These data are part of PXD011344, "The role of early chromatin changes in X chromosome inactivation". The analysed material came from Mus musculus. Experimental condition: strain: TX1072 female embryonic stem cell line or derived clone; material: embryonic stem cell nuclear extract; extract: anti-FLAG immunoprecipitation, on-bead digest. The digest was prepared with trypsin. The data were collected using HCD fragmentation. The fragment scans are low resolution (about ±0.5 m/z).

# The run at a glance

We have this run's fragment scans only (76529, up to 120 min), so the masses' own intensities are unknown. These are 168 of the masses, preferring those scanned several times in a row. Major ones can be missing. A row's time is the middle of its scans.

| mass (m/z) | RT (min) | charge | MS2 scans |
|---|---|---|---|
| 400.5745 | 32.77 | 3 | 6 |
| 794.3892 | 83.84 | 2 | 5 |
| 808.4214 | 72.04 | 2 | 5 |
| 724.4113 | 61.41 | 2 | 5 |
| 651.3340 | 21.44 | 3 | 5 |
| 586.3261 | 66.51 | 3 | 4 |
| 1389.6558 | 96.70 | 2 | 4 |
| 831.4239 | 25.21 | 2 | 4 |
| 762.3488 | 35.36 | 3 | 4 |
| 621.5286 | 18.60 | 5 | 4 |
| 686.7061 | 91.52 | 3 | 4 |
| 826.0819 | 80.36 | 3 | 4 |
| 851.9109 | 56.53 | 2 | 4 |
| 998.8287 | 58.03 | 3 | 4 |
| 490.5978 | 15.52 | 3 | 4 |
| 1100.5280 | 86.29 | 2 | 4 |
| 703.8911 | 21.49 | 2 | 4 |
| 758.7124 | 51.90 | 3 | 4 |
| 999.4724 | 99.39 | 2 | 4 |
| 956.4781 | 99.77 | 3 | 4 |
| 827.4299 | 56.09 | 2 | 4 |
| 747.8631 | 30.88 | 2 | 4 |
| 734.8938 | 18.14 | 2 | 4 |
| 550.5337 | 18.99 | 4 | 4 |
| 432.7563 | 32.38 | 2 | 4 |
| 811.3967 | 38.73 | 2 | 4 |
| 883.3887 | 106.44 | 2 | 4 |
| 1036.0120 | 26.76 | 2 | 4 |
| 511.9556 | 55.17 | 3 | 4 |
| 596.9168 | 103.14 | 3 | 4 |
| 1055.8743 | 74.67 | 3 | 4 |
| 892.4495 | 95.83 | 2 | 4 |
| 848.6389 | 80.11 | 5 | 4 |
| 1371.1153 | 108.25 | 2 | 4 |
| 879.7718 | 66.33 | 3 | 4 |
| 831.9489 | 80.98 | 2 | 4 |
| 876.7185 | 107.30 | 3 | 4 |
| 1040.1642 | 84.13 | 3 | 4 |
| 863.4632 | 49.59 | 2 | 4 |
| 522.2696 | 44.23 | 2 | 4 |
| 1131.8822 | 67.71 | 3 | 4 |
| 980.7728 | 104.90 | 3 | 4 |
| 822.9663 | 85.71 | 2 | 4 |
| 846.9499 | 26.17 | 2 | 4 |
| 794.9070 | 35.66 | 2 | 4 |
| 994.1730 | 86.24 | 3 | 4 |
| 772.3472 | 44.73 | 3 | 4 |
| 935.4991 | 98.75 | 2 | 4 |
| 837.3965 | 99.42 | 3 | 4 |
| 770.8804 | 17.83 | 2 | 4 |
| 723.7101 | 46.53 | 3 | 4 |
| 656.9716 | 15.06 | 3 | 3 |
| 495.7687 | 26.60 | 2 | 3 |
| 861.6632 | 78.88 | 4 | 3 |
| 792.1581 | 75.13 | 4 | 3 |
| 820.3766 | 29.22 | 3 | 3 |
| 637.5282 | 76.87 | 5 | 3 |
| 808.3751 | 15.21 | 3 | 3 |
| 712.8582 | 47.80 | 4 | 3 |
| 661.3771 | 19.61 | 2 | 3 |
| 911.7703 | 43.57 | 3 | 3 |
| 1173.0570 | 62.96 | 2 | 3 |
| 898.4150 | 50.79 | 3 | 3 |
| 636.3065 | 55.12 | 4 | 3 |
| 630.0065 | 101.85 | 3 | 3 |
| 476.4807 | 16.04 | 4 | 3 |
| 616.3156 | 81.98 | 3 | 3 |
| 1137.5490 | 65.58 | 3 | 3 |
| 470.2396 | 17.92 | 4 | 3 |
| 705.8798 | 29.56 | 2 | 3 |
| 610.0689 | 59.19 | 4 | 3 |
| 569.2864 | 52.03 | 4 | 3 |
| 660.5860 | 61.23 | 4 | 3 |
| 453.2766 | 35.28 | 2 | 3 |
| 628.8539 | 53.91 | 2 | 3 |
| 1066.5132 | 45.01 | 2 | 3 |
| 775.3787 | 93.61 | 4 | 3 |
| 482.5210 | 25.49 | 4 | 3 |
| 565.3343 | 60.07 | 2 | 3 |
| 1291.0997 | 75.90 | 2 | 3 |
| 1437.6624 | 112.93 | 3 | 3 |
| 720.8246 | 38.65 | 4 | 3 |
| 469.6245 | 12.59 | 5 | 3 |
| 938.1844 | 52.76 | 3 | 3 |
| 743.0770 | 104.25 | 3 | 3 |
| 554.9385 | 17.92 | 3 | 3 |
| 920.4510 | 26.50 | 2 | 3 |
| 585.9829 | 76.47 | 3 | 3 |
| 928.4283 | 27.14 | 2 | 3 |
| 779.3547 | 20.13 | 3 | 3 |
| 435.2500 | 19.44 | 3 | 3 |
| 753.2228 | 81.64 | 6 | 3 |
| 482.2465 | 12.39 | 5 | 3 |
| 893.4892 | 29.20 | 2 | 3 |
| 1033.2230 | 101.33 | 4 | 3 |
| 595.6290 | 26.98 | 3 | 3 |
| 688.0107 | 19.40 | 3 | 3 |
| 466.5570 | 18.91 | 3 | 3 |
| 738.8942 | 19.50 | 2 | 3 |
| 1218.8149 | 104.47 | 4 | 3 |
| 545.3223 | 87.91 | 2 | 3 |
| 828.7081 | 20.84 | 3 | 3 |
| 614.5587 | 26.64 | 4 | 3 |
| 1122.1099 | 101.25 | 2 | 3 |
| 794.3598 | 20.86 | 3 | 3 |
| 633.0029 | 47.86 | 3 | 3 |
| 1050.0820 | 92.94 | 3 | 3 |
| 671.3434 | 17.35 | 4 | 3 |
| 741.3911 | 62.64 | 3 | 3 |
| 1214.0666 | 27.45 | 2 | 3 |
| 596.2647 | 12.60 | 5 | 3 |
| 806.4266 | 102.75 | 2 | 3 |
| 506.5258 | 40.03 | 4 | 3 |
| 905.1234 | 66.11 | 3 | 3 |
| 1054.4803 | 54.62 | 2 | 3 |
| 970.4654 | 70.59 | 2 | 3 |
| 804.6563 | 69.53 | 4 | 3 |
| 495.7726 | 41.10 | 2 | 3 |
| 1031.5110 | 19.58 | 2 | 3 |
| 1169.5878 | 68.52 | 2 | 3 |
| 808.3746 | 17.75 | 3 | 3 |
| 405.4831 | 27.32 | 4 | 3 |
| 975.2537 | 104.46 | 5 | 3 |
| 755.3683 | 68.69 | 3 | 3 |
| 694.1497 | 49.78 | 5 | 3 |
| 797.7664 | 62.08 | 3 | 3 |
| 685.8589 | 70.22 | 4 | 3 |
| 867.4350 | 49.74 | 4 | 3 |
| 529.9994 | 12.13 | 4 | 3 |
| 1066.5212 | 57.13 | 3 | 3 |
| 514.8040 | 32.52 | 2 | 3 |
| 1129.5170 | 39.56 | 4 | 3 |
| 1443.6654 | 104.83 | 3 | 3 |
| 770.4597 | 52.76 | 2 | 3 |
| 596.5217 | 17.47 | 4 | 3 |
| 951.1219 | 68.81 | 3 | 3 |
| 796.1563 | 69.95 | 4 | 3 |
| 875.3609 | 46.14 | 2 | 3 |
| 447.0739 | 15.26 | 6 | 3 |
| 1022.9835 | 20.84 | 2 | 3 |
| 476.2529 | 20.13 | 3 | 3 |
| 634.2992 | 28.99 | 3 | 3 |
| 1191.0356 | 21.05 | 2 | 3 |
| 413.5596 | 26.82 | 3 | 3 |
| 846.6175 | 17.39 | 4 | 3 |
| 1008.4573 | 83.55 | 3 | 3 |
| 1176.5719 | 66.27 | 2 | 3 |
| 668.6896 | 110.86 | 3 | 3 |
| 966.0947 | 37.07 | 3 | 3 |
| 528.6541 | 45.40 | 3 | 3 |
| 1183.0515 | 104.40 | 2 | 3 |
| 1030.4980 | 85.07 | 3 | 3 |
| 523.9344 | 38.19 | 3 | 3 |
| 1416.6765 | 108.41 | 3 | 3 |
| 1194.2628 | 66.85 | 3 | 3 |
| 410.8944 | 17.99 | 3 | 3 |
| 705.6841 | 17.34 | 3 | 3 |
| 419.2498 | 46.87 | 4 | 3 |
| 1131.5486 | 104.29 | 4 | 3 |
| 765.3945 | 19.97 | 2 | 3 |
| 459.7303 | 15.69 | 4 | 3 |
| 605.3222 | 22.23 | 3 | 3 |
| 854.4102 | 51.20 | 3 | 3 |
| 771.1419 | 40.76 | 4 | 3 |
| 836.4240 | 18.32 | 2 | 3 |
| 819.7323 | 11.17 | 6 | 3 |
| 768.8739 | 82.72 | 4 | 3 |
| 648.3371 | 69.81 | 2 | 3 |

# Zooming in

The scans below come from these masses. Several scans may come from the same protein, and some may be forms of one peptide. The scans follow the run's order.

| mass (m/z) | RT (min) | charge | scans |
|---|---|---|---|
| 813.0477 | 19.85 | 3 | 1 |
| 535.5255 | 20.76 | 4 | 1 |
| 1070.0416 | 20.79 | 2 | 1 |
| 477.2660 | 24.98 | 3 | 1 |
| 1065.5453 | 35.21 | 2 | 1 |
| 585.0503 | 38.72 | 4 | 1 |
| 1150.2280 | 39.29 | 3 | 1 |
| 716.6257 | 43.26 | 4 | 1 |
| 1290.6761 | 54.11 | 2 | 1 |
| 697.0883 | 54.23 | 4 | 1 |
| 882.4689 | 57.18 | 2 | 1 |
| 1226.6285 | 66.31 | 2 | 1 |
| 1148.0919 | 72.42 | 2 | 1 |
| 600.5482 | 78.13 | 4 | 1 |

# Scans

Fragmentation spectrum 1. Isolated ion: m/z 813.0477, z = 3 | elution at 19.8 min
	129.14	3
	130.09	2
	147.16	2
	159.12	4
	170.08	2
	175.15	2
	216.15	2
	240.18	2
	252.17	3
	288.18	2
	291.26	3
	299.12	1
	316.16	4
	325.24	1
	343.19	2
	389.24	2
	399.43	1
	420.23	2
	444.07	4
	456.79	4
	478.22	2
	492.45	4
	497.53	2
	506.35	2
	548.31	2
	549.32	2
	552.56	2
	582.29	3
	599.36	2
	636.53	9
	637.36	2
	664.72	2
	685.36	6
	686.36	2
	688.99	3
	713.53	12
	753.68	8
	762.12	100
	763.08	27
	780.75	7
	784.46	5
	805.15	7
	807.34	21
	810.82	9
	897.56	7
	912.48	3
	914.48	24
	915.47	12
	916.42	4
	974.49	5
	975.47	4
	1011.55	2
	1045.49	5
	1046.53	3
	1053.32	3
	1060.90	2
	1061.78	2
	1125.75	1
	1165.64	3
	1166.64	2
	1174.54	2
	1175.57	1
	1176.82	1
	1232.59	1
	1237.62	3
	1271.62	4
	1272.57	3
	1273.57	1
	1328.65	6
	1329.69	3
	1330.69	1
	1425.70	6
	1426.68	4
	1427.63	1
Identified fragments: no assignments
Ranked matches: no confident match

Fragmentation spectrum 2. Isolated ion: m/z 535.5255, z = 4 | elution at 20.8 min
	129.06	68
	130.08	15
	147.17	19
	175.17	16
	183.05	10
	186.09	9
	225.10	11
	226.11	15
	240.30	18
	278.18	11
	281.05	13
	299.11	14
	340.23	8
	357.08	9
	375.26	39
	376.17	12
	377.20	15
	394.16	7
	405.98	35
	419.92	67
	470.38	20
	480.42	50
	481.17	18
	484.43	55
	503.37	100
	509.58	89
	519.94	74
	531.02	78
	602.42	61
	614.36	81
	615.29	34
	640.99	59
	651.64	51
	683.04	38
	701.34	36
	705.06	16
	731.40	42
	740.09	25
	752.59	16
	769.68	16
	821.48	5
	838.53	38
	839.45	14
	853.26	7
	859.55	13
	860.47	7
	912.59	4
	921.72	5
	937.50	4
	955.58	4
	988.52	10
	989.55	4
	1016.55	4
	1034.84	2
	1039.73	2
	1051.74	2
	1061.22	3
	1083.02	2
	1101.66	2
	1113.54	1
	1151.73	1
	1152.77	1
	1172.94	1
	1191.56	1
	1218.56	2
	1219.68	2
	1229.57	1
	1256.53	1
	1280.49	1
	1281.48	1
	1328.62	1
Identified fragments: 175.17 (y1+), 375.26 (y3+), 503.37 (y4+), 602.42 (y5+), 731.40 (y6+), 859.55 (y7+), 988.52 (y8+), 1101.66 (y9+), 651.64 (y11++), 480.42 (y12+++), 509.58 (y13+++), 614.36 (b6+), 701.34 (b7+), 838.53 (b8+), 419.92 (b8++), 484.43 (b9++), 519.94 (b10++), 640.99 (b12++), 705.06 (b13++), 470.38 (b13+++), 769.68 (b14++), 147.17 (b3-H2O++), 394.16 (b4-H2O+), 129.06 (a1+), 186.09 (a2+), 531.02 (prec-H2O++++), 376.17 (y3+ isotope), 615.29 (b6+ isotope), 839.45 (b8+ isotope), 860.47 (y7+ isotope), 989.55 (y8+ isotope)
Ranked matches:
- RGPTSDSHEALEKEVQSLR (near certain)
Protein: TRIO and F-actin-binding protein (Triobp, Q99KW3)

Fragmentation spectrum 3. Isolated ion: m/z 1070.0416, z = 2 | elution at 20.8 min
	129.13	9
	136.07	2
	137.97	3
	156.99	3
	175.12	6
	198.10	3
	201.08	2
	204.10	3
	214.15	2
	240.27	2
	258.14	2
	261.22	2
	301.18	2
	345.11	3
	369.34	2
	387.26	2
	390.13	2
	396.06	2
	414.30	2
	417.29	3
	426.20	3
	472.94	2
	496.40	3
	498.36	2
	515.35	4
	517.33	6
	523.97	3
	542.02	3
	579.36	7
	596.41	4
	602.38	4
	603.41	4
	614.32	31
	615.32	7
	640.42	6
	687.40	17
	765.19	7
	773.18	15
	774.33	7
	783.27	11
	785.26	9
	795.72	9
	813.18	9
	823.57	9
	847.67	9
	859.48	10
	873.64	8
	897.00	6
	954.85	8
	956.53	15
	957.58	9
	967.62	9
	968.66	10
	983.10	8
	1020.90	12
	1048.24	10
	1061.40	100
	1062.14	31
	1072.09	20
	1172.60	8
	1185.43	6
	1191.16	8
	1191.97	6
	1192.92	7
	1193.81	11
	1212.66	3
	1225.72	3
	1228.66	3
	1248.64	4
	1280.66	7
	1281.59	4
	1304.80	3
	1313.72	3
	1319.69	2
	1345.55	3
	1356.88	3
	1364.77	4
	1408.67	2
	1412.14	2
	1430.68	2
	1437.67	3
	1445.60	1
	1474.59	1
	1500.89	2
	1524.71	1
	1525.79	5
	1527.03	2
The same neutral mass as scan 2, at another charge and at about the same time. Shared peaks include scan 2's b6+, y1+, y5+ and y7+.
Identified fragments: 175.12 (y1+), 602.38 (y5+), 859.48 (y7+), 1172.60 (y10+), 1525.79 (y13+), 214.15 (b2+), 614.32 (b6+), 967.62 (b9+), 1280.66 (b12+), 1408.67 (b13+), 596.41 (b6-H2O+), 129.13 (a1+), 1061.40 (prec-H2O++), 615.32 (b6+ isotope), 1281.59 (b12+ isotope)
Ranked matches:
- RGPTSDSHEALEKEVQSLR (very likely)
Protein: TRIO and F-actin-binding protein (Triobp, Q99KW3)

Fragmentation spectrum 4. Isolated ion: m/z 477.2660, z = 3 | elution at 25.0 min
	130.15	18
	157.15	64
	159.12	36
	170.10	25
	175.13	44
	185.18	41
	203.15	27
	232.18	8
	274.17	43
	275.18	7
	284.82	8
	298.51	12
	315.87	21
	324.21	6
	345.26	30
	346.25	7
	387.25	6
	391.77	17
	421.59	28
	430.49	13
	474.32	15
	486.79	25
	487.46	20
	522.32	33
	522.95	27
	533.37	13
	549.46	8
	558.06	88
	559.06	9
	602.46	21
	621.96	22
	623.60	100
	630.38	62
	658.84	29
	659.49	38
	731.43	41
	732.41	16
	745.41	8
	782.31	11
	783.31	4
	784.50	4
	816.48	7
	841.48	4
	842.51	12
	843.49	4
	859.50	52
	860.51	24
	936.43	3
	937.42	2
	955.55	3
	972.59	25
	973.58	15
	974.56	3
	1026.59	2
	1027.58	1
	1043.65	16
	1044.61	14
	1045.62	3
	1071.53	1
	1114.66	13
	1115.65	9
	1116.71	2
Identified fragments: 175.13 (y1+), 274.17 (y2+), 345.26 (y3+), 474.32 (y4+), 602.46 (y5+), 731.43 (y6+), 859.50 (y7+), 430.49 (y7++), 972.59 (y8+), 486.79 (y8++), 1043.65 (y9+), 522.32 (y9++), 1114.66 (y10+), 558.06 (y10++), 623.60 (y11++), 658.84 (y12++), 185.18 (b2+), 387.25 (b4+), 841.48 (y7-H2O+), 842.51 (y7-NH3+), 955.55 (y8-NH3+), 1026.59 (y9-NH3+), 157.15 (a2+ or y1-H2O+), 732.41 (y6+ isotope), 843.49 (y7-NH3+ isotope), 860.51 (y7+ isotope), 973.58 (y8+ isotope), 1027.58 (y9-NH3+ isotope), 1115.65 (y10+ isotope)
Ranked matches:
- LAMAALQEKEAVR (near certain)
Protein: TRIO and F-actin-binding protein (Triobp, Q99KW3)

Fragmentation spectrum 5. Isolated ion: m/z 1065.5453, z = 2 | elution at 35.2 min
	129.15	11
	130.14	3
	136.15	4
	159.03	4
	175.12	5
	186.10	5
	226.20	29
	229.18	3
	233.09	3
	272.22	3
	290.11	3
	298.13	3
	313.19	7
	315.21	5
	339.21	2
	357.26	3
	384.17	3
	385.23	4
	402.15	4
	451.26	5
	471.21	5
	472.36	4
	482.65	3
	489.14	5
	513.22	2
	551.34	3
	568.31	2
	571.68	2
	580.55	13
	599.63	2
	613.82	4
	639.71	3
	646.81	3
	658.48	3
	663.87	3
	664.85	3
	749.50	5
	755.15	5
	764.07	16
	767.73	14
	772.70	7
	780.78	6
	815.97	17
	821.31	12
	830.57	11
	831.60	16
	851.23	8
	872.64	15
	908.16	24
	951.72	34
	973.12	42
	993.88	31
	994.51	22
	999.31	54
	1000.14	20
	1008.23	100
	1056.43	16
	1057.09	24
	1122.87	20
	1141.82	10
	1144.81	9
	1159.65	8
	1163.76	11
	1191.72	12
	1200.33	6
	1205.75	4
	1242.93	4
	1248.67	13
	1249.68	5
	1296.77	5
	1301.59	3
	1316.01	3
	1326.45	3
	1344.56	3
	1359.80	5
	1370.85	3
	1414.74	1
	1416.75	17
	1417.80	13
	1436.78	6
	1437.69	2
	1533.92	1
Identified fragments: 229.18 (y2+), 1191.72 (y11+), 1248.67 (y12+), 1416.75 (y14+), 821.31 (y16++), 973.12 (y19++), 186.10 (b2+), 315.21 (b3+), 402.15 (b4+), 489.14 (b5+), 1359.80 (b14+), 815.97 (b16++), 872.64 (b17++), 908.16 (b18++), 951.72 (b19++), 1008.23 (b20++), 1301.59 (y13-H2O+), 764.07 (y15-H2O++), 384.17 (b4-H2O+), 385.23 (b4-NH3+), 471.21 (b5-H2O+), 568.31 (b6-H2O+), 999.31 (b20-H2O++), 1056.43 (prec-H2O++), 1249.68 (y12+ isotope), 1417.80 (y14+ isotope)
Ranked matches:
- ANESSPKPAGPPPERDIASLP (near certain)
Protein: Allograft inflammatory factor 1-like (Aif1l, Q9EQX4)

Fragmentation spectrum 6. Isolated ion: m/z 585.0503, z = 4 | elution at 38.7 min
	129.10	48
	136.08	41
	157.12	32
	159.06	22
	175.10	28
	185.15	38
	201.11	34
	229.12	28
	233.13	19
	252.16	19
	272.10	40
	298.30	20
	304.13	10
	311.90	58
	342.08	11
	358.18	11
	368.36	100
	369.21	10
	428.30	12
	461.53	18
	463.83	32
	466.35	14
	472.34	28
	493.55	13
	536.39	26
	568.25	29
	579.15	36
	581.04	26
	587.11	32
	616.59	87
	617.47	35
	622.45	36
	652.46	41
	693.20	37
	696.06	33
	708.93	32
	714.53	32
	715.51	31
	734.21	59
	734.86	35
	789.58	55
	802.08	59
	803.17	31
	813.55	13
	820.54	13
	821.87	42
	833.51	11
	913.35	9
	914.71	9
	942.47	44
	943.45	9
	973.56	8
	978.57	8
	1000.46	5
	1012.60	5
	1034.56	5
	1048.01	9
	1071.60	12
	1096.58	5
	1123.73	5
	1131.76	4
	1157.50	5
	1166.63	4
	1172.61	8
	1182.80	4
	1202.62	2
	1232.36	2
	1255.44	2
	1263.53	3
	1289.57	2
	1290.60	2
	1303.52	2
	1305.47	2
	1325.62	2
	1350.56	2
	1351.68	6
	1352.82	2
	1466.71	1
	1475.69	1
Identified fragments: 175.10 (y1+), 428.30 (y3+), 622.45 (y5+), 311.90 (y5++), 368.36 (y6++), 461.53 (y8++), 696.06 (y17+++), 734.21 (y18+++), 252.16 (b2+), 1071.60 (b8+), 536.39 (b8++), 1172.61 (b9+), 587.11 (b9++), 1303.52 (b10+), 652.46 (b10++), 708.93 (b11++), 802.08 (b13++), 157.12 (y1-H2O+), 833.51 (y7-NH3+), 136.08 (immonium Y)
Ranked matches:
- HNLEREEYTMLADLPPPRR (near certain)
Protein: TRIO and F-actin-binding protein (Triobp, Q99KW3)

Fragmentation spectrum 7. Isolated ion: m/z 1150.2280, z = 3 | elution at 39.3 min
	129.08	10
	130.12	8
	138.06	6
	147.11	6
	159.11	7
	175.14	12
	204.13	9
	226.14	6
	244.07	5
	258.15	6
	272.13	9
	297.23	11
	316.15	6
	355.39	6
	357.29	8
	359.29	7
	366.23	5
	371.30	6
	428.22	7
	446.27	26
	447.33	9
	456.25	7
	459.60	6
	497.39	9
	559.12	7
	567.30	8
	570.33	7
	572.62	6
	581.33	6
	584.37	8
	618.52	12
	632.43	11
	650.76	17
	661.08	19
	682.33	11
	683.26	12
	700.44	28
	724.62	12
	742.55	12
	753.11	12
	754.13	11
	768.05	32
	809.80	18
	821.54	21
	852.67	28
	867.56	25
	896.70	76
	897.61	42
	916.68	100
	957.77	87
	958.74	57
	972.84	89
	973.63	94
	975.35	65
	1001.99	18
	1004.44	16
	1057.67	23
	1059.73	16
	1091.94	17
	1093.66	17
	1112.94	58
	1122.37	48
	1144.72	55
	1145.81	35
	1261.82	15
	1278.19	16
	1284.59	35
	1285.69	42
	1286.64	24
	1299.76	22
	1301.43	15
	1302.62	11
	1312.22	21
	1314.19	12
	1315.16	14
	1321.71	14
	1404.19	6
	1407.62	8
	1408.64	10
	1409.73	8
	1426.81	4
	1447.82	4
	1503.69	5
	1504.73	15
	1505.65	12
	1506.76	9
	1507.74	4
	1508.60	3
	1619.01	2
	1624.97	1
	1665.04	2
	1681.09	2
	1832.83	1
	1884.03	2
Identified fragments: 147.11 (y1+), 175.14 (y3++), 446.27 (y4+), 632.43 (y5+), 661.08 (y12++), 1407.62 (y13+), 1504.73 (y14+), 753.11 (y14++), 809.80 (y15++), 957.77 (y18++), 1314.19 (y25++), 357.29 (b4+), 821.54 (b8+), 975.35 (b10+), 1447.82 (b14+), 724.62 (b14++), 768.05 (b15++), 972.84 (b19++), 1112.94 (b22++), 896.70 (b27+++), 1408.64 (b28++), 129.08 (y1-H2O+), 428.22 (y4-H2O+), 258.15 (a3+), 742.55 (b22+++ or y6-H2O+), 159.11 (immonium W), 447.33 (y4+ isotope), 1505.65 (y14+ isotope)
Ranked matches:
- ATLANGHRPGQQSESPAQLPSPACTSTQWPTTK as its M+1 isotope (likely)
- ATLAN[Deamidated]GHRPGQQSESPAQLPSPACTSTQWPTTK (long shot)
Either deamidation, or the instrument picked a heavier isotope.
Protein: TRIO and F-actin-binding protein (Triobp, Q99KW3), if the peptide is right

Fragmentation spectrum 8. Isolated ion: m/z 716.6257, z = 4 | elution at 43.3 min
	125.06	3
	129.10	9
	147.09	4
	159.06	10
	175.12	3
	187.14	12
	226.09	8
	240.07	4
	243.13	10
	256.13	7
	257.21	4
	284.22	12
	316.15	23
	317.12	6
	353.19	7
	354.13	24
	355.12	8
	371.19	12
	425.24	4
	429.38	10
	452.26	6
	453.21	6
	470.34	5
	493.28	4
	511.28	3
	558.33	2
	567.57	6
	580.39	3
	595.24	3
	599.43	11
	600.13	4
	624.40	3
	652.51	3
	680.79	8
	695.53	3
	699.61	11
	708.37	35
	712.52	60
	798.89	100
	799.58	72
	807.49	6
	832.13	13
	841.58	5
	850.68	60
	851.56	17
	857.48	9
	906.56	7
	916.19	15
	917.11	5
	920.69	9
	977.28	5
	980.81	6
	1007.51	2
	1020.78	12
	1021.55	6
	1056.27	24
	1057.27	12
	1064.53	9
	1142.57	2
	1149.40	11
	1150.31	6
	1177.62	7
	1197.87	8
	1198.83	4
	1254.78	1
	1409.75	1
Identified fragments: 175.12 (y1+), 187.14 (y3++), 857.48 (y8+), 429.38 (y8++), 493.28 (y9++), 920.69 (y17++), 977.28 (y18++), 1020.78 (y19++), 680.79 (y19+++), 1056.27 (y20++), 1149.40 (y21++), 1197.87 (y22++), 798.89 (y22+++), 832.13 (y23+++), 243.13 (b2+), 371.19 (b3+), 470.34 (b4+), 284.22 (b5++), 226.09 (b2-NH3+), 353.19 (b3-H2O+), 354.13 (b3-NH3+), 452.26 (b4-H2O+), 1007.51 (b9-NH3+), 712.52 (prec-H2O++++), 159.06 (immonium W), 355.12 (b3-NH3+ isotope)
Ranked matches:
- QNQVPWASISLRPTQGDKPQTSAPTR (near certain)
Protein: TRIO and F-actin-binding protein (Triobp, Q99KW3)

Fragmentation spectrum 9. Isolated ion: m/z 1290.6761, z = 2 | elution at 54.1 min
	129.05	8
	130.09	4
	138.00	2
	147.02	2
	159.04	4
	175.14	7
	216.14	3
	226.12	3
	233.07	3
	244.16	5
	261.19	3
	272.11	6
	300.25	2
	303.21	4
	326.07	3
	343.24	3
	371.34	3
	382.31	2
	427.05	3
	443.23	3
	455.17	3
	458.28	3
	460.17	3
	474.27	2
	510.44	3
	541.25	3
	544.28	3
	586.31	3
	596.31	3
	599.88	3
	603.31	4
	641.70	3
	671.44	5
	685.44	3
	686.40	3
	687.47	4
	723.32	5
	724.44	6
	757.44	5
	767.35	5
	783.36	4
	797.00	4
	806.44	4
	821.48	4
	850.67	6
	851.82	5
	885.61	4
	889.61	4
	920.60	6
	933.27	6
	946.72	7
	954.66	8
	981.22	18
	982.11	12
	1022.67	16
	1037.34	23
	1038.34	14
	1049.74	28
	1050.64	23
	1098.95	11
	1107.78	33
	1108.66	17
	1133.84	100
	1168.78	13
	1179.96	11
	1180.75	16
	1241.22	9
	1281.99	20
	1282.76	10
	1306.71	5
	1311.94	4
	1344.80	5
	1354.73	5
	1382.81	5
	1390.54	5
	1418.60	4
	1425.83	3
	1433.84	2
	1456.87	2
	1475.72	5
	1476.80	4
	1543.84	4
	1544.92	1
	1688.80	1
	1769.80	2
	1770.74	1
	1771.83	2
Identified fragments: 175.14 (y1+), 303.21 (y2+), 671.44 (y6+), 1543.84 (y14+), 1133.84 (y21++), 1037.34 (b10+), 382.31 (y3-H2O+), 724.44 (y7-H2O+), 1022.67 (y10-NH3+), 1038.34 (b10+ isotope), 1544.92 (y14+ isotope)
Ranked matches:
- KADGPRPSLDYVELSPLAPSSPQR (very likely)
Protein: TRIO and F-actin-binding protein (Triobp, Q99KW3)

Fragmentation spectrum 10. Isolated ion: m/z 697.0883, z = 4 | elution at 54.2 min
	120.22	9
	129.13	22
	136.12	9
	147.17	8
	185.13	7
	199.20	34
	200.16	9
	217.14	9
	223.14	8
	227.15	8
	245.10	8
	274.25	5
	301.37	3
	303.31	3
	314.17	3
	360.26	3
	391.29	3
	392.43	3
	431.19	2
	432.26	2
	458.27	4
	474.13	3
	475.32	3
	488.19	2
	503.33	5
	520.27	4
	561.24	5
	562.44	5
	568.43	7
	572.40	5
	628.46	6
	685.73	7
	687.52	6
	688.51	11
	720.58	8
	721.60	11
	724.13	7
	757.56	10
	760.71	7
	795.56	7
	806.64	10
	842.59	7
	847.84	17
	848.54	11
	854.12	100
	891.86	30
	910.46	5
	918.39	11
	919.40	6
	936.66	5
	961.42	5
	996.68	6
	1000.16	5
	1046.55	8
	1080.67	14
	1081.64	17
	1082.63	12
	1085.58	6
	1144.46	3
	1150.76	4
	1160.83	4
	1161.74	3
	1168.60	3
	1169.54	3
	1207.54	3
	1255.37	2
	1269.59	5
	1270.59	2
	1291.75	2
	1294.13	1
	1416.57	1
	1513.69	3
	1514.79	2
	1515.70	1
Identified fragments: 147.17 (y1+), 391.29 (y3+), 795.56 (y6+), 910.46 (y7+), 1168.60 (y9+), 1269.59 (y10+), 1416.57 (y11+), 1513.69 (y12+), 757.56 (y12++), 1000.16 (y17++), 854.12 (y22+++), 891.86 (y23+++), 227.15 (b2+), 314.17 (b3+), 458.27 (b8++), 1144.46 (b11+), 129.13 (y1-H2O+), 503.33 (y4-NH3+), 199.20 (a2+), 847.84 (y14-H2O++ or y22-H2O+++), 120.22 (immonium F), 1169.54 (y9+ isotope), 1270.59 (y10+ isotope), 1514.79 (y12+ isotope)
Ranked matches:
- IISSRDDQGTAKPFTEEDFQEMIK (near certain)
Protein: MAGUK p55 subfamily member 7 (Mpp7, Q8BVD5)

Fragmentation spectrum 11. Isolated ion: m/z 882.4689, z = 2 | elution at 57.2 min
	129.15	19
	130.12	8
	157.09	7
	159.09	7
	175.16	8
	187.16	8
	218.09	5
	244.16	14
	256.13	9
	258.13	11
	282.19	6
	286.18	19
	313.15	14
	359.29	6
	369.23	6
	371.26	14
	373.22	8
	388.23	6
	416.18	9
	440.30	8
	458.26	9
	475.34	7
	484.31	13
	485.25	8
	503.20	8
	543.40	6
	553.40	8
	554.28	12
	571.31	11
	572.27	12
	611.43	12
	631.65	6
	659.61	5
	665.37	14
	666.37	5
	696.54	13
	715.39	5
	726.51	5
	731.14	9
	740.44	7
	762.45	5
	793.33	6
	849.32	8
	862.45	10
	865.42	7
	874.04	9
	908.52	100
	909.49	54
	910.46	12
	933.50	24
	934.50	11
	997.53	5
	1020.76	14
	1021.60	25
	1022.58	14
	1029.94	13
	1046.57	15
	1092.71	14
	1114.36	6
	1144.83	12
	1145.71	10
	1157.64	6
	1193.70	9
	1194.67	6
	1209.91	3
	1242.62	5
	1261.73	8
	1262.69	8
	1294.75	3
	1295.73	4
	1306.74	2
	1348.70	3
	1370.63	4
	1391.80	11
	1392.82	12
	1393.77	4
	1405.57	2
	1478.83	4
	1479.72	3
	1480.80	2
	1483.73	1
Identified fragments: 244.16 (y2+), 554.28 (y6+), 611.43 (y7+), 740.44 (y8+), 908.52 (y10+), 1021.60 (y11+), 1092.71 (y12+), 1193.70 (y13+), 1294.75 (y14+), 1391.80 (y15+), 696.54 (y15++), 1478.83 (y16+), 286.18 (b2+), 373.22 (b3+), 571.31 (b5+), 129.15 (y1-H2O+), 369.23 (y4-NH3+), 440.30 (y5-NH3+), 731.14 (y16-H2O++), 553.40 (b5-H2O+), 258.13 (a2+), 543.40 (a5+), 715.39 (a7+), 159.09 (immonium W), 909.49 (y10+ isotope), 1022.58 (y11+ isotope), 1194.67 (y13+ isotope), 1479.72 (y16+ isotope)
Ranked matches:
- VWSPTTALPAEGPAAAPK (near certain)
Protein: TRIO and F-actin-binding protein (Triobp, Q99KW3)

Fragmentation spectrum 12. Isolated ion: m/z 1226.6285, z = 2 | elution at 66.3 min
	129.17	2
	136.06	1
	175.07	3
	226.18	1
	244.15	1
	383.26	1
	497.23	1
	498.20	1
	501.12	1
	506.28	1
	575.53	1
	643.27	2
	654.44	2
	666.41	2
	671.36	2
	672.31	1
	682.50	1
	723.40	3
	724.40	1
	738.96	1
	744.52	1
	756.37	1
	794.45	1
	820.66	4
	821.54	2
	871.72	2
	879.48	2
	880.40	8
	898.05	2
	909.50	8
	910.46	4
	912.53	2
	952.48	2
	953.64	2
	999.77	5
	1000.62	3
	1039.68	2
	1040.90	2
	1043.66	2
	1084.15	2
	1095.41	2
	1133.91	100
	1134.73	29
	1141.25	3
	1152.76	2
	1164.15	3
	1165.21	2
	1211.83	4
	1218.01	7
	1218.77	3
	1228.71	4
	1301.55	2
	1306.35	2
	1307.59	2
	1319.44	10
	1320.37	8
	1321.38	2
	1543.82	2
Against scan 9, the neutral mass is about 128.10 Da lighter. Shared peaks include scan 9's y1+ and y21++. Moved by the same mass: scan 9's b10+ to 909.50 (b9+ here).
Identified fragments: 175.07 (y1+), 952.48 (y9+), 1152.76 (y11+), 1133.91 (y21++), 909.50 (b9+), 654.44 (y6-NH3+), 910.46 (b9+ isotope)
Ranked matches:
- ADGPRPSLDYVELSPLAPSSPQR (very likely)
Protein: TRIO and F-actin-binding protein (Triobp, Q99KW3)

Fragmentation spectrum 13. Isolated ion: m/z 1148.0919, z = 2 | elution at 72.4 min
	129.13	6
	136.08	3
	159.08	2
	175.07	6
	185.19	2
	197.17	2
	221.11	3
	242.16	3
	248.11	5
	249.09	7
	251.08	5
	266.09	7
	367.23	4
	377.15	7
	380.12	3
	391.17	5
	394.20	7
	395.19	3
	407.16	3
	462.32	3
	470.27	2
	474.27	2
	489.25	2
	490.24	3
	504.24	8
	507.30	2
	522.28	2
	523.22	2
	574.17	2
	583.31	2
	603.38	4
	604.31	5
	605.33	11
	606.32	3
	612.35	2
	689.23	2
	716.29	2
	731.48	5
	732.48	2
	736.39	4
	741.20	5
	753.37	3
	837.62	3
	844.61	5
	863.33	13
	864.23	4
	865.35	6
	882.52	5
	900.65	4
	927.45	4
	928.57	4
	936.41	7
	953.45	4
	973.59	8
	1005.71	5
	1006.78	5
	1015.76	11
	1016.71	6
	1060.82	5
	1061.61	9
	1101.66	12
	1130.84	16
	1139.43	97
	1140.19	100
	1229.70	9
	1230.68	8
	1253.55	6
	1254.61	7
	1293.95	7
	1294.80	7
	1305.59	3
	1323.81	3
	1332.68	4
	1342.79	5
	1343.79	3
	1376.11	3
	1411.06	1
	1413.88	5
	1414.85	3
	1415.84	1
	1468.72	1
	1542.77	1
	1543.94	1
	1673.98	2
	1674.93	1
Identified fragments: 175.07 (y1+), 391.17 (y3+), 504.24 (y4+), 603.38 (y5+), 731.48 (y6+), 844.61 (y7+), 973.59 (y8+), 1101.66 (y9+), 1229.70 (y10+), 1342.79 (y11+), 1413.88 (y12+), 837.62 (y14++), 1015.76 (y17++), 266.09 (b2+), 394.20 (b3+), 507.30 (b4+), 753.37 (b6+), 882.52 (b7+), 953.45 (b8+), 248.11 (b2-H2O+), 249.09 (b2-NH3+), 377.15 (b3-NH3+), 489.25 (b4-H2O+), 490.24 (b4-NH3+), 604.31 (b5-H2O+), 605.33 (b5-NH3+), 736.39 (b6-NH3+), 865.35 (b7-NH3+), 936.41 (b8-NH3+), 1305.59 (b11-NH3+), 1139.43 (prec-H2O++), 606.32 (b5-NH3+ isotope), 732.48 (y6+ isotope), 1230.68 (y10+ isotope), 1343.79 (y11+ isotope), 1414.85 (y12+ isotope)
Ranked matches:
- QHQLDMEALKQELQVLSER (near certain)
Protein: TRIO and F-actin-binding protein (Triobp, Q99KW3)

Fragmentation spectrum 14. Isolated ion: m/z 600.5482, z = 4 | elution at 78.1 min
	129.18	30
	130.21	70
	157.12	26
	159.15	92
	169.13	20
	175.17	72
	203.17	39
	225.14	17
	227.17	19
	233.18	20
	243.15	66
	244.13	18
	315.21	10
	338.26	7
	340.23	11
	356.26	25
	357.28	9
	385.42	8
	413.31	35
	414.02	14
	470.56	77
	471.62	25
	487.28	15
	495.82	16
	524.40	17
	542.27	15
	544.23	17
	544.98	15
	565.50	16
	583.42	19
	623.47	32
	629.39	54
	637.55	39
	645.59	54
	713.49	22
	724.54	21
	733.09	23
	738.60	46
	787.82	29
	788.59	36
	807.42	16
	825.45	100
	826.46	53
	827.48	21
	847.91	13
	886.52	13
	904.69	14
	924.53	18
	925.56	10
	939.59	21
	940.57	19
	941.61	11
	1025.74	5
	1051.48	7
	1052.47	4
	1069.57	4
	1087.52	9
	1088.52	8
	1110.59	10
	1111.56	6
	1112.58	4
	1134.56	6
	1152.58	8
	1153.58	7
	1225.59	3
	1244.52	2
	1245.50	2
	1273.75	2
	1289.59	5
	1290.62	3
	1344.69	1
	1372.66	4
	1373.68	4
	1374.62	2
Identified fragments: 243.15 (y2+), 356.26 (y3+), 542.27 (y4+), 629.39 (y5+), 315.21 (y5++), 825.45 (y7+), 413.31 (y7++), 924.53 (y8+), 1110.59 (y9+), 1025.74 (y17++), 203.17 (b2+), 233.18 (b4++), 1051.48 (b9+), 1152.58 (b10+), 1289.59 (b11+), 645.59 (b11++), 738.60 (b12++), 787.82 (b13++), 225.14 (y2-H2O+), 338.26 (y3-H2O+), 524.40 (y4-H2O+), 807.42 (y7-H2O+), 1134.56 (b10-H2O+), 175.17 (a2+), 159.15 (immonium W), 826.46 (y7+ isotope), 925.56 (y8+ isotope), 1052.47 (b9+ isotope), 1111.56 (y9+ isotope), 1153.58 (b10+ isotope), 1290.62 (b11+ isotope)
Ranked matches:
- TTFDKLETDTHWVPVSWLHS (near certain)
Protein: MAGUK p55 subfamily member 7 (Mpp7, Q8BVD5)

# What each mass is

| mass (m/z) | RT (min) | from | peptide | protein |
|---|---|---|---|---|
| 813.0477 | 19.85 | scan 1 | unlabelled | - |
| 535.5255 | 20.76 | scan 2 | RGPTSDSHEALEKEVQSLR | Triobp |
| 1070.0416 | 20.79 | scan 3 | RGPTSDSHEALEKEVQSLR | Triobp |
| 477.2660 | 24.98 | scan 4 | LAMAALQEKEAVR | Triobp |
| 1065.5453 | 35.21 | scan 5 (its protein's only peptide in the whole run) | ANESSPKPAGPPPERDIASLP | Aif1l (rests on one peptide) |
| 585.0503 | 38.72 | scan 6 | HNLEREEYTMLADLPPPRR | Triobp |
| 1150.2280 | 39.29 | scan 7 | ATLANGHRPGQQSESPAQLPSPACTSTQWPTTK as its M+1 isotope (uncertain) | Triobp, if the peptide is right |
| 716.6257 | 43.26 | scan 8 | QNQVPWASISLRPTQGDKPQTSAPTR | Triobp |
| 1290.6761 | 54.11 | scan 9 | KADGPRPSLDYVELSPLAPSSPQR | Triobp |
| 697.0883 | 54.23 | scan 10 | IISSRDDQGTAKPFTEEDFQEMIK | Mpp7 |
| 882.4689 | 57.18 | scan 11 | VWSPTTALPAEGPAAAPK | Triobp |
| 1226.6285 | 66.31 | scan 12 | ADGPRPSLDYVELSPLAPSSPQR | Triobp |
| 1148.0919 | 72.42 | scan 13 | QHQLDMEALKQELQVLSER | Triobp |
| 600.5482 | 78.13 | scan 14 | TTFDKLETDTHWVPVSWLHS | Mpp7 |

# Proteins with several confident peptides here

- Scans 2, 3, 4, 6, 8, 9, 11, 12 and 13: 8 peptides of TRIO and F-actin-binding protein (Triobp, Q99KW3). These scans cover residues 91-108, 602-627, 927-945, 1584-1607, 1708-1726, 1840-1858 and 1997-2009 of its 2014 residues. Scan 7 may belong here too.
- Scans 10 and 14: 2 peptides of MAGUK p55 subfamily member 7 (Mpp7, Q8BVD5). These scans cover residues 503-526 and 557-576 of its 576 residues.